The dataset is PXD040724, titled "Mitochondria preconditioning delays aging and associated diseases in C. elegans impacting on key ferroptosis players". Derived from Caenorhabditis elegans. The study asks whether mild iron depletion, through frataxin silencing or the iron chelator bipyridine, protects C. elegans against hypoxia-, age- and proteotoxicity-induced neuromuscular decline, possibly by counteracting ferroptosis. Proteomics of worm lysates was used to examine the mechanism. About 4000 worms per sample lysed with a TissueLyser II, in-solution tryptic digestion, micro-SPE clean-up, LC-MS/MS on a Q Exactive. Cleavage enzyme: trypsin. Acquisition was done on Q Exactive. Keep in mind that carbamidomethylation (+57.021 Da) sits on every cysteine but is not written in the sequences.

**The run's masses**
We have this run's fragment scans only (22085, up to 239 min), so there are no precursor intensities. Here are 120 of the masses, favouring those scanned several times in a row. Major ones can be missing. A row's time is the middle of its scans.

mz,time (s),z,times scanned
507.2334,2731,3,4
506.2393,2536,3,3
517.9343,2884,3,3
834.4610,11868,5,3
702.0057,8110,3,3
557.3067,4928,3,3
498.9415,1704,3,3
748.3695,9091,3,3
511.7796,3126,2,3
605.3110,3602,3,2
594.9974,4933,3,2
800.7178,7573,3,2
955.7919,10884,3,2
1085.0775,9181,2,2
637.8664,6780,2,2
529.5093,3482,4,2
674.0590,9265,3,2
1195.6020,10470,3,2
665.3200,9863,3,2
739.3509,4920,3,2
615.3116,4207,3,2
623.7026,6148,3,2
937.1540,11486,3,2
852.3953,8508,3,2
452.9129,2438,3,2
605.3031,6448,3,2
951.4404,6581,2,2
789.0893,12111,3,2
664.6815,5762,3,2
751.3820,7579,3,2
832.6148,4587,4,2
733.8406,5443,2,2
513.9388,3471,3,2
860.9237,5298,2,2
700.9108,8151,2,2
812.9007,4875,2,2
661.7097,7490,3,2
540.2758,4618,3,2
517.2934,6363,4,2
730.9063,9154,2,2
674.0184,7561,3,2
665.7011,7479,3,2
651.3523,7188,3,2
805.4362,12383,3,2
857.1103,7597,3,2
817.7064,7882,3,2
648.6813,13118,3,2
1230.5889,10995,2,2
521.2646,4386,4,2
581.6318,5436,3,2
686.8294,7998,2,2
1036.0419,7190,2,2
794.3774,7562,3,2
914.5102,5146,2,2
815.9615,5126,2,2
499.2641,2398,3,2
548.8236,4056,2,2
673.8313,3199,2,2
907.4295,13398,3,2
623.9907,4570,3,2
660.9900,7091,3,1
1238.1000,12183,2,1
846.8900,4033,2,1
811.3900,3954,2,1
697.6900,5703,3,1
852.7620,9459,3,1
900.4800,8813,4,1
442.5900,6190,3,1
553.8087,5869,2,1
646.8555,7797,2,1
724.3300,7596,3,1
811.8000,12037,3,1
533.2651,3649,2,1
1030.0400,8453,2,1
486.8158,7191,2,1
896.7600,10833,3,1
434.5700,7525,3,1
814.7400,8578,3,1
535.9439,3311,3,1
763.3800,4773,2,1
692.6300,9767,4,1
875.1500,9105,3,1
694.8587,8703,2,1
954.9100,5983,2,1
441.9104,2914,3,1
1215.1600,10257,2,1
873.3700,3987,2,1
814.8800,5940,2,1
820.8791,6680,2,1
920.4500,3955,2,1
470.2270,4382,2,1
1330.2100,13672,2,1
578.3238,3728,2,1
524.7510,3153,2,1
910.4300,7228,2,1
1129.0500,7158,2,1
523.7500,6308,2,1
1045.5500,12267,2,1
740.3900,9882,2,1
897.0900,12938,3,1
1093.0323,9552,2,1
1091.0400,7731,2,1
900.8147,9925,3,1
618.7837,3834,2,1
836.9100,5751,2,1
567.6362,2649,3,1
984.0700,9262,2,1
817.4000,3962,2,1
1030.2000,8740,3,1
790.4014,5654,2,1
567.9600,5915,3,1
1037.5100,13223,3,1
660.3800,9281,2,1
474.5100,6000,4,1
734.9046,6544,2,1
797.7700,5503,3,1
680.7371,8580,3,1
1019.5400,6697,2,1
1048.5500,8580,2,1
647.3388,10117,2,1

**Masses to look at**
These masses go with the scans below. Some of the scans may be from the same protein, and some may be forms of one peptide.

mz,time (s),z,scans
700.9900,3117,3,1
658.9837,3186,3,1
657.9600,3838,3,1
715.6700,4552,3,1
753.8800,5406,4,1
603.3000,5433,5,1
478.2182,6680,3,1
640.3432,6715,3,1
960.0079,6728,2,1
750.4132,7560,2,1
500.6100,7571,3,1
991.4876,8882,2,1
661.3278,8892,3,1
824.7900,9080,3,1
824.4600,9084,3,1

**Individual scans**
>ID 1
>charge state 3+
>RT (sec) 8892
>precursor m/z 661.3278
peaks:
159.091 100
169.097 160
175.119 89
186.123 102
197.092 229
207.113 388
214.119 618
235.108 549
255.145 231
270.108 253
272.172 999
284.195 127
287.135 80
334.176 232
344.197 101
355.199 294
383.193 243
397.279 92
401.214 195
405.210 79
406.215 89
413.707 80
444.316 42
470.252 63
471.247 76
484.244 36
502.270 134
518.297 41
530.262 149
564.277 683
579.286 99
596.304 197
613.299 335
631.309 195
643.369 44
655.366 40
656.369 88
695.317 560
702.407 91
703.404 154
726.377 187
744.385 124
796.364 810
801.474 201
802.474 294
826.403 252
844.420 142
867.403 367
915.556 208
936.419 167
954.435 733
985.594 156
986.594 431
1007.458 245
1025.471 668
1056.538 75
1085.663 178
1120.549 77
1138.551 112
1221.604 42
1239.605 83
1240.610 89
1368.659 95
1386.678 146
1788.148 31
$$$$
Interpreted peaks: y2 at 272.172; y6 at 796.364; y8 at 954.435; y4 at 564.277; y9 at 1025.471; b2 at 214.119; y5 at 695.317; y7 at 867.403; internal PDG at 270.108; b8-H2O at 826.403; y9-H2O at 1007.458; internal PDGI at 383.193; y2-NH3 at 255.145; b2-NH3 at 197.092; b6 at 596.304; internal PDGIFT at 631.309; y3 at 401.214; y8-H2O at 936.419; internal PDGIF at 530.262; y12 at 1386.678; b8 at 844.420; y10 at 1138.551; a2 at 186.123; y12-H2O at 1368.659; y11 iso1 at 1240.610; y1 at 175.119; y11 at 1239.605; y10-H2O at 1120.549
Putative IDs:
- VNPDGIFTIASATMYEPR (99%)
Source protein: Heat shock protein 110 (hsp-110, Q05036)
Likely also present: AYVALVEELIAK (2+), giving b2 at 235.108; b3 at 334.176; y4 at 444.316; b5 at 518.297; y6 at 702.407; y7 at 801.474; y9 at 985.594

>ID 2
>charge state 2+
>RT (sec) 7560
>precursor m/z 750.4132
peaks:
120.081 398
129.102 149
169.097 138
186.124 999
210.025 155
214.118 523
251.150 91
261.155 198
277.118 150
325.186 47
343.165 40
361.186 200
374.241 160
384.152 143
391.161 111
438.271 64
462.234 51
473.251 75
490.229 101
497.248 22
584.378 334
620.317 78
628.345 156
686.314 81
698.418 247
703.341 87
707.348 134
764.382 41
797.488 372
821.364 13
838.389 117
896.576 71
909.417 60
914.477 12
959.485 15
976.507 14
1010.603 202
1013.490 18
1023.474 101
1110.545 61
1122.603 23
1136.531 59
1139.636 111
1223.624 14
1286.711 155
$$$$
Interpreted peaks: a2 at 186.124; b2 at 214.118; imm. F at 120.081; y7 at 797.488; y5 at 584.378; y6 at 698.418; y9 at 1010.603; b3 at 361.186; y2 at 261.155; y3 at 374.241; y11 at 1286.711; internal FE at 277.118; y1-H2O at 129.102; internal FEN at 391.161; y10 at 1139.636; b4 at 490.229; b6 at 703.341; b6-NH3 at 686.314; internal NPIL at 438.271; a4 at 462.234; internal NPI at 325.186
Putative IDs:
- NVFENVVNPILNK (99%)
Source protein: Heat shock protein 110 (hsp-110, Q05036)
Likely also present: HLYTLPGNDVINAMSFSPNR (3+), giving b2 at 251.150; y5 at 620.317; b5 at 628.345; y6 at 707.348; y7 at 838.389; y9 at 1023.474

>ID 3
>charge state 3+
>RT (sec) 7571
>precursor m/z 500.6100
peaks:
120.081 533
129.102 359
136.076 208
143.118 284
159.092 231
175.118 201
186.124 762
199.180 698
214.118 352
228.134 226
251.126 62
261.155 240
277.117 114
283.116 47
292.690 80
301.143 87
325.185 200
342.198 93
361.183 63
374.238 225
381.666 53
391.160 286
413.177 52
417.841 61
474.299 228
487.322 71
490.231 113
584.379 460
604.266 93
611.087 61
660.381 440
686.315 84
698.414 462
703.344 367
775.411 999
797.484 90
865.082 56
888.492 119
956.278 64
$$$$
The same neutral mass as scan 2, in a different charge state and at about the same time. The peaks in common include that scan's b3, b4, b6, y2, y3, y5, y6 and y7.
Interpreted peaks: a2 at 186.124; imm. F at 120.081; y6 at 698.414; y5 at 584.379; b6 at 703.344; y1-H2O at 129.102; b2 at 214.118; internal FEN at 391.160; y2 at 261.155; internal LN at 228.134; y3 at 374.238; internal NPI at 325.185; internal FE at 277.117; b4 at 490.231; b5 at 604.266; y7 at 797.484; b6-NH3 at 686.315; y5 2+ at 292.690; y4 at 487.322; b3 at 361.183
Putative IDs:
- NVFENVVNPILNK (99%)
Source protein: Heat shock protein 110 (hsp-110, Q05036)

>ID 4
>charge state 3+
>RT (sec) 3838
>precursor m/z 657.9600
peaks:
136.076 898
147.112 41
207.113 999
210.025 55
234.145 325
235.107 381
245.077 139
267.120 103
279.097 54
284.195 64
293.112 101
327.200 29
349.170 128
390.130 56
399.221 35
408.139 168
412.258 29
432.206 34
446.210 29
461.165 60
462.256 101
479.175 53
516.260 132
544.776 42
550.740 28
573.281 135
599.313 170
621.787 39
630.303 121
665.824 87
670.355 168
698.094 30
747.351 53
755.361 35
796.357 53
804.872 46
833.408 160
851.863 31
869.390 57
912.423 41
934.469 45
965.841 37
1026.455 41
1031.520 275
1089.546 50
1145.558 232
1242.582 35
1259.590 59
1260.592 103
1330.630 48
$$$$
Interpreted peaks: a2 at 207.113; imm. Y at 136.076; b2 at 235.107; y2 at 234.145; y9 at 1031.520; y11 at 1145.558; y5 at 599.313; y6 at 670.355; internal YED at 408.139; y7 at 833.408; internal ED at 245.077; y11 2+ at 573.281; y9 2+ at 516.260; y3 at 349.170; y12 2+ at 630.303; internal YE at 293.112; y4 at 462.256; y13 2+ at 665.824; b4-H2O at 461.165; y12 at 1259.590; y16 2+ at 869.390; internal YED-H2O at 390.130; internal DY at 279.097; y15-NH3 2+ at 796.357; b4 at 479.175; y14 2+ at 747.351; y13 at 1330.630; y15 2+ at 804.872; y8 at 934.469; y10 2+ at 544.776; y1 at 147.112; y12-NH3 2+ at 621.787; y12-NH3 at 1242.582
Putative IDs:
- AYEDYANGGPTYAHLDSK (99%)
Source protein: Heat shock protein 110 (hsp-110, Q05036)

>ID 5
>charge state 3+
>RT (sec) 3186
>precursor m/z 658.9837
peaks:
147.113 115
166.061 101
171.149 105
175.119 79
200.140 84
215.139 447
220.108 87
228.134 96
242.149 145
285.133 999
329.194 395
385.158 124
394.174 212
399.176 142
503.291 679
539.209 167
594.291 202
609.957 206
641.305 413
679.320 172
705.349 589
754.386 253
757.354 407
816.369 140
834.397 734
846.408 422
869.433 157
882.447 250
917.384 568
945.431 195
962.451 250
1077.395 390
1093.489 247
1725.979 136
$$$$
Interpreted peaks: b2 at 285.133; y7 at 834.397; y4 at 503.291; y6 at 705.349; b5 at 641.305; b6 at 754.386; b7 at 882.447; y8 at 962.451; y9 at 1093.489; y15 3+ at 609.957; y8-NH3 at 945.431; b11 2+ at 679.320; internal LQ at 242.149; b3 at 399.176; y1 at 147.113; internal NL at 228.134; internal NL-CO at 200.140
Putative IDs:
- FHNLELQMQESDAREK (99%)
Source protein: Heat shock protein 110 (hsp-110, Q05036)

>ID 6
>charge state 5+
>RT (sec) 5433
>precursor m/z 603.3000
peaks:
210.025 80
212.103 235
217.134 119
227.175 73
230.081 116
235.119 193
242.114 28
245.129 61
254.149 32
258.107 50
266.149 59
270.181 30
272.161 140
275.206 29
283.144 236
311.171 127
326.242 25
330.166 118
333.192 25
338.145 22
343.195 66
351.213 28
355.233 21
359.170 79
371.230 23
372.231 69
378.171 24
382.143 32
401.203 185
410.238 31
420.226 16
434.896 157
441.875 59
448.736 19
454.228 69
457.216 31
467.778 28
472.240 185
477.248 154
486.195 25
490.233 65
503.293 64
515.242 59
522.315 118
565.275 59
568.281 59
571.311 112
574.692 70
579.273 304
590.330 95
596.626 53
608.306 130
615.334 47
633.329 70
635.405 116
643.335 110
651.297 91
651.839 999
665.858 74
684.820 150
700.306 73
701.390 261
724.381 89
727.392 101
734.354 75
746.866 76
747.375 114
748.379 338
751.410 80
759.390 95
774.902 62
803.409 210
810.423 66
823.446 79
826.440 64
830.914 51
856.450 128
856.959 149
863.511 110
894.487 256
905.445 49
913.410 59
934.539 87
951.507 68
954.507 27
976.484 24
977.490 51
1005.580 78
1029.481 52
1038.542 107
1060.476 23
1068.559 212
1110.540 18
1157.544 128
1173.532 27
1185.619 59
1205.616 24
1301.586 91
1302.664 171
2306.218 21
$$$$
Interpreted peaks: y11 2+ at 651.839; y9 at 1068.559; y11 at 1302.664; y11 3+ at 434.896; y4 at 477.248; y15 2+ iso1 at 856.959; y15 2+ at 856.450; internal PNV at 311.171; y15 3+ at 571.311; y11-NH3 2+ at 643.335; y6 at 727.392; y5 at 590.330; b12 at 1301.586; b12 2+ at 651.297; internal PFN at 359.170; internal FNVE at 490.233; internal PNVV at 410.238; b3 at 242.114; b11 at 1173.532; y8 at 954.507; y2 at 333.192; b5-NH3 at 486.195; y10 at 1205.616; internal EAH at 338.145; y3 at 420.226
Putative IDs:
- SGPFNVEAHYAQPNVVPHNQVHIGSWK (90%)
Source protein: Heat shock protein 110 (hsp-110, Q05036)
Likely also present: SLAALDLPIHR (2+), giving b3 at 272.161; b4 at 343.195; y4 at 522.315; y7 at 863.511; y9 at 1005.580

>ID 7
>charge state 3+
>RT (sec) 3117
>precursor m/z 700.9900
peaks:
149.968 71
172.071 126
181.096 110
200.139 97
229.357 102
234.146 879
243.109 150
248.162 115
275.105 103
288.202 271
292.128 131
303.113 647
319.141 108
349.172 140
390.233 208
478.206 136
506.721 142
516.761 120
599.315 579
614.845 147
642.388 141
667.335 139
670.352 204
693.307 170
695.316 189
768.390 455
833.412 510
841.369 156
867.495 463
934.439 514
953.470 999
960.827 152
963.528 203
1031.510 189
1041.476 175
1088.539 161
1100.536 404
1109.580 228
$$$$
Interpreted peaks: y2 at 234.146; y5 at 599.315; y7 at 833.412; y6 at 670.352; y9 at 1031.510; y10 at 1088.539; b7 at 841.369; internal ANG at 243.109; b9 2+ at 506.721; y3 at 349.172; b8 2+ at 478.206; b2 at 200.139
Putative IDs:
- KAYEDYANGGPTYAHLDSK via the M+1 peak (75%)
- KAYEDYAN[Deamidated]GGPTYAHLDSK (25%)
The extra dalton could be deamidation or an isotope peak.
Source protein: Heat shock protein 110 (hsp-110, Q05036)

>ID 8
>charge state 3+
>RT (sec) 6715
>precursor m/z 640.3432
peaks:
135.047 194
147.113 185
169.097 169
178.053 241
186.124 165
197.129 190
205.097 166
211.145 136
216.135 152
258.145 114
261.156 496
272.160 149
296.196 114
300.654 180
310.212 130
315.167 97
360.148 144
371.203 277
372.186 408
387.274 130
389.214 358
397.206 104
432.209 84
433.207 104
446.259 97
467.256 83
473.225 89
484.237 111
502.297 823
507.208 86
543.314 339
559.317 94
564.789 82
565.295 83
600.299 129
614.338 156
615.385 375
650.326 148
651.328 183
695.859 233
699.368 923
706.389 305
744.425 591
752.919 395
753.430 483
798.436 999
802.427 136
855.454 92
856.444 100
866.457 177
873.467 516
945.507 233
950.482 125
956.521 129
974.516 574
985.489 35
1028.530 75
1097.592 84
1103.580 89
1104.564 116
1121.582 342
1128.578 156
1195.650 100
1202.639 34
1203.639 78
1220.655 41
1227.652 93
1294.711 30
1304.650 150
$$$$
Interpreted peaks: b8 at 798.436; b7 at 699.368; y4 at 502.297; y6 at 744.425; y8 at 974.516; y7 at 873.467; y2 at 261.156; y3-NH3 at 372.186; y5 at 615.385; y3 at 389.214; y9 at 1121.582; y3-H2O at 371.203; b9 at 945.507; internal PV at 197.129; y1 at 147.113; b6 2+ at 300.654; internal AP at 169.097; b2 at 216.135; b6 at 600.299; y9-NH3 at 1104.564; internal PVV at 296.196; y7-NH3 at 856.444; y7-H2O at 855.454; y9-H2O at 1103.580; internal TEEI at 473.225; internal FTEE at 507.208; b4 at 432.209; y10 at 1220.655; y10-H2O at 1202.639
Putative IDs:
- SKTDAPVVFTEEILQNK (99%)
Source protein: Heat shock protein 110 (hsp-110, Q05036)

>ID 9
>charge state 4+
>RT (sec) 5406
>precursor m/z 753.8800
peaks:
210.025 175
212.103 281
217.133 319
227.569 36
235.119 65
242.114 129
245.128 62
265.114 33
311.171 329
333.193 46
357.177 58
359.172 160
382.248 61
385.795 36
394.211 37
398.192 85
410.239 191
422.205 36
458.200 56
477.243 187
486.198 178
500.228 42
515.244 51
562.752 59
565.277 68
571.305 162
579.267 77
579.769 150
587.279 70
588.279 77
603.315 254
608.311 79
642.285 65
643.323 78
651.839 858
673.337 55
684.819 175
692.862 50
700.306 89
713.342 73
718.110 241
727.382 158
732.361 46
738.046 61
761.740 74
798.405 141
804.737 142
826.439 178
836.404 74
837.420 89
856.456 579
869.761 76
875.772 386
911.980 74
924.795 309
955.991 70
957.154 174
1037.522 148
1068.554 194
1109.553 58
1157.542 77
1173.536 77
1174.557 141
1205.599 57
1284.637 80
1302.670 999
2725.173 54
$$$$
Same neutral mass as scan 6, at another charge and at about the same time. The peaks in common include that scan's y4, y6, y9, y10, y11, y11 2+, y15 2+ and y15 3+.
Interpreted peaks: y11 at 1302.670; y11 2+ at 651.839; y15 2+ at 856.456; internal PNV at 311.171; internal PF-CO at 217.133; internal PN at 212.103; y10 2+ at 603.315; y9 at 1068.554; internal PNVV at 410.239; y4 at 477.243; b5-NH3 at 486.198; y15 3+ at 571.305; internal PFN at 359.172; y6 at 727.382; y18 2+ at 1037.522; b3 at 242.114; y22 3+ at 837.420; y11-H2O at 1284.637; y11-NH3 2+ at 643.323; b11 at 1173.536; y16-NH3 2+ at 911.980; internal PHNQVH at 713.342; y17 2+ at 955.991; b11 2+ at 587.279; internal PH at 235.119; b12-H2O 2+ at 642.285; internal PF at 245.128; y10 at 1205.599; y12-NH3 2+ at 692.862; y2 at 333.193; internal HYAQ at 500.228
Putative IDs:
- SGPFNVEAHYAQPNVVPHNQVHIGSWK (90%)
Source protein: Heat shock protein 110 (hsp-110, Q05036)

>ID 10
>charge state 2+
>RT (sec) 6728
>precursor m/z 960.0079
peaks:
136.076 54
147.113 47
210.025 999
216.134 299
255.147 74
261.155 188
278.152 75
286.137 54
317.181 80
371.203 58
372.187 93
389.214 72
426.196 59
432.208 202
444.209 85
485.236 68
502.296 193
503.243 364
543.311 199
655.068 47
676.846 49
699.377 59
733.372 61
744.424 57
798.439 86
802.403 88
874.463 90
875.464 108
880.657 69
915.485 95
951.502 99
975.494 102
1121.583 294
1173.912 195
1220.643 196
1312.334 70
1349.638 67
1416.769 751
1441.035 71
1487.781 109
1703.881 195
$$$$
Same neutral mass as scan 8, in a different charge state and at about the same time. Recurring here: scan 8's b8, y1, y2, y3, y4, y6, y9 and y10.
Interpreted peaks: y12 at 1416.769; b5 at 503.243; b2 at 216.134; y9 at 1121.583; b4 at 432.208; y10 at 1220.643; y15 at 1703.881; y4 at 502.296; y2 at 261.155; precursor-NH3 2+ at 951.502; y3-NH3 at 372.187; b8 at 798.439; b3 at 317.181; y3 at 389.214; b5-H2O at 485.236; y3-H2O at 371.203; y6 at 744.424; y1 at 147.113
Putative IDs:
- SKTDAPVVFTEEILQNK (99%)
Source protein: Heat shock protein 110 (hsp-110, Q05036)

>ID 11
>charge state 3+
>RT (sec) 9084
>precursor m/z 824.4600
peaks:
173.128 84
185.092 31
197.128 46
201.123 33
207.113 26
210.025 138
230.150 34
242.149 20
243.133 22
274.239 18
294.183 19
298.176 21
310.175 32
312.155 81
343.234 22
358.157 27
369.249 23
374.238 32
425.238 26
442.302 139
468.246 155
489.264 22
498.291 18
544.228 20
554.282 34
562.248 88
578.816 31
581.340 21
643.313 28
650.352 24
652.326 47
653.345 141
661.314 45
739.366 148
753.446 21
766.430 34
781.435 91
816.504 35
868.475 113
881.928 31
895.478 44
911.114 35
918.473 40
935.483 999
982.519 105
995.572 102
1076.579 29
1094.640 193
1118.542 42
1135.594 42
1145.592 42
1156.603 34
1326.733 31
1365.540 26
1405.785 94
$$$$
Interpreted peaks: y8 at 935.483; b10 at 1094.640; y8 2+ at 468.246; y6 at 739.366; internal PVDLEV at 653.345; b4 at 442.302; b9 at 995.572; b13-H2O at 1405.785; internal PVSYD at 562.248; internal SI-CO at 173.128; internal PVD at 312.155; y5 at 652.326; internal VP at 197.128; internal PVSYDV at 661.314; y10 at 1135.594; b2 at 230.150; internal PVDLE at 554.282; internal SI at 201.123; y3 at 374.238; internal DLE at 358.157; internal PVDL at 425.238; y4 at 489.264; b3 at 343.234; internal LE at 243.133; internal SIP at 298.176; b7 at 753.446; b9 2+ at 498.291
Putative IDs:
- TKLVPVDLEVIESIPVSYDVQK (99%)
Source protein: Heat shock protein 110 (hsp-110, Q05036)

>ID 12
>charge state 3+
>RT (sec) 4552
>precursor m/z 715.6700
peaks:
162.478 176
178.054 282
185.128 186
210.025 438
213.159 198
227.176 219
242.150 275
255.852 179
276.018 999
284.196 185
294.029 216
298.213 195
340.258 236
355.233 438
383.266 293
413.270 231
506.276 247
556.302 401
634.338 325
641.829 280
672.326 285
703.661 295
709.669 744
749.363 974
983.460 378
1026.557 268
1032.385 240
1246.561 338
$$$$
Interpreted peaks: y6 at 749.363; precursor-NH3 3+ at 709.669; y8 at 983.460; y5 at 634.338; y17 3+ at 672.326; y4 at 506.276
Putative IDs:
- ESETRKPAFDSFDQSIMR via the M+1 peak (60%)
Source protein: Heat shock protein 110 (hsp-110, Q05036), if the peptide is right

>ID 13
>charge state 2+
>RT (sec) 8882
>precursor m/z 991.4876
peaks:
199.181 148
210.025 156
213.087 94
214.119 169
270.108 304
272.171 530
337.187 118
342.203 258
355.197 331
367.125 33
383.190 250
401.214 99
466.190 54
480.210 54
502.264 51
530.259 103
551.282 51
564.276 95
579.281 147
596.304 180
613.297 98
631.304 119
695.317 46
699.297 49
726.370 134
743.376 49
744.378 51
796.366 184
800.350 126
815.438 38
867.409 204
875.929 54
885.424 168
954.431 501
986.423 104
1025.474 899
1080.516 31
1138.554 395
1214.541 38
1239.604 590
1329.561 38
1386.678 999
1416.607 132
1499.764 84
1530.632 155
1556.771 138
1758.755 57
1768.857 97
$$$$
The same neutral mass as scan 1, in a different charge state and at about the same time. Shared peaks include scan 1's y5, y6, y7, y8, y9, y10, y11 and y12.
Interpreted peaks: y12 at 1386.678; y9 at 1025.474; y11 at 1239.604; y2 at 272.171; y8 at 954.431; y10 at 1138.554; internal PDG at 270.108; internal PDGI at 383.190; y7 at 867.409; y6 at 796.366; b6 at 596.304; b2 at 214.119; b6-NH3 at 579.281; y14 at 1556.771; internal PDGIFT at 631.304; internal PDGIF at 530.259; y3 at 401.214; y16 at 1768.857; y4 at 564.276; internal PD at 213.087; y13 at 1499.764; b5-NH3 at 466.190; y16-H2O 2+ at 875.929; b7 at 743.376; y5 at 695.317
Putative IDs:
- VNPDGIFTIASATMYEPR (99%)
Source protein: Heat shock protein 110 (hsp-110, Q05036)

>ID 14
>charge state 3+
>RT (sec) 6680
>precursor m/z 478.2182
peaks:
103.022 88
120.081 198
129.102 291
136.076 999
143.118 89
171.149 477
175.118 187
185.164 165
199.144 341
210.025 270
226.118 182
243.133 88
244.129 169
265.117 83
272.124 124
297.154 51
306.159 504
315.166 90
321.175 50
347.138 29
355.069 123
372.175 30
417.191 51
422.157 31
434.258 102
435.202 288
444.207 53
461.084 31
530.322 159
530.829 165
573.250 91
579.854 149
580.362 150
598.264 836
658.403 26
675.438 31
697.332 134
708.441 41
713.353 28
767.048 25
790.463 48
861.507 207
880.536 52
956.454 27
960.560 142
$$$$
Interpreted peaks: imm. Y at 136.076; y4 at 598.264; y2 at 306.159; y3 at 435.202; y1 at 175.118; y5 at 697.332; b5 at 573.250; b3 at 315.166; internal LE at 243.133; b4 at 444.207; y3-H2O at 417.191; b3-H2O at 297.154; internal EEY at 422.157; internal LEE at 372.175
Putative IDs:
- NSLEEYVYEMR (99%)
Source protein: Heat shock protein 110 (hsp-110, Q05036)

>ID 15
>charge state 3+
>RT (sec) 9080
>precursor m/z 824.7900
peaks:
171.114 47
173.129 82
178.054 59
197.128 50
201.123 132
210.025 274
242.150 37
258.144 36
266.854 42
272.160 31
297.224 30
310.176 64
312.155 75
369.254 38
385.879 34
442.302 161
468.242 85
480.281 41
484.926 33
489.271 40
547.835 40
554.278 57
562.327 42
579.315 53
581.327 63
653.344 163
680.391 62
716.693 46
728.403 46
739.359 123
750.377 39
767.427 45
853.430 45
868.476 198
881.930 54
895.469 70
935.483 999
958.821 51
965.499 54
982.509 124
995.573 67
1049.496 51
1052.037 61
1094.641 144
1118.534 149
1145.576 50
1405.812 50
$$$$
Interpreted peaks: y8 at 935.483; internal PVDLEV at 653.344; b4 at 442.302; b10 at 1094.641; internal SI at 201.123; y6 at 739.359; y8 2+ at 468.242; internal SI-CO at 173.129; internal PVD at 312.155; b9 at 995.573; internal PVDLE at 554.278; internal VP at 197.128; y4 at 489.271; y2-NH3 at 258.144
Putative IDs:
- TKLVPVDLEVIESIPVSYDVQK via the M+1 peak (90%)
Source protein: Heat shock protein 110 (hsp-110, Q05036)

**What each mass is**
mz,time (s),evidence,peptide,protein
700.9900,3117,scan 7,KAYEDYANGGPTYAHLDSK via the M+1 peak (uncertain),hsp-110
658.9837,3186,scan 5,FHNLELQMQESDAREK,hsp-110
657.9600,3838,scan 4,AYEDYANGGPTYAHLDSK,hsp-110
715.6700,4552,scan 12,ESETRKPAFDSFDQSIMR via the M+1 peak (uncertain),"hsp-110, if the peptide is right"
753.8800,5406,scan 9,SGPFNVEAHYAQPNVVPHNQVHIGSWK,hsp-110
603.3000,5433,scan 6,SGPFNVEAHYAQPNVVPHNQVHIGSWK,hsp-110
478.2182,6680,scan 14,NSLEEYVYEMR,hsp-110
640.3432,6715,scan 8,SKTDAPVVFTEEILQNK,hsp-110
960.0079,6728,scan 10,SKTDAPVVFTEEILQNK,hsp-110
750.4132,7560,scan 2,NVFENVVNPILNK,hsp-110
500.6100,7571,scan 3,NVFENVVNPILNK,hsp-110
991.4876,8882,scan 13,VNPDGIFTIASATMYEPR,hsp-110
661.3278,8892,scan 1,VNPDGIFTIASATMYEPR,hsp-110
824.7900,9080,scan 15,TKLVPVDLEVIESIPVSYDVQK via the M+1 peak,hsp-110
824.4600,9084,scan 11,TKLVPVDLEVIESIPVSYDVQK,hsp-110

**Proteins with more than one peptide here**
- Scans 1, 2, 3, 4, 5, 6, 7, 8, 9, 10, 11, 13, 14 and 15: 9 peptides of Heat shock protein 110 (hsp-110, Q05036). These scans cover residues 439-465, 486-503, 534-571, 578-588, 670-688 and 715-744 of its 776 residues. Scan 12 may belong here too.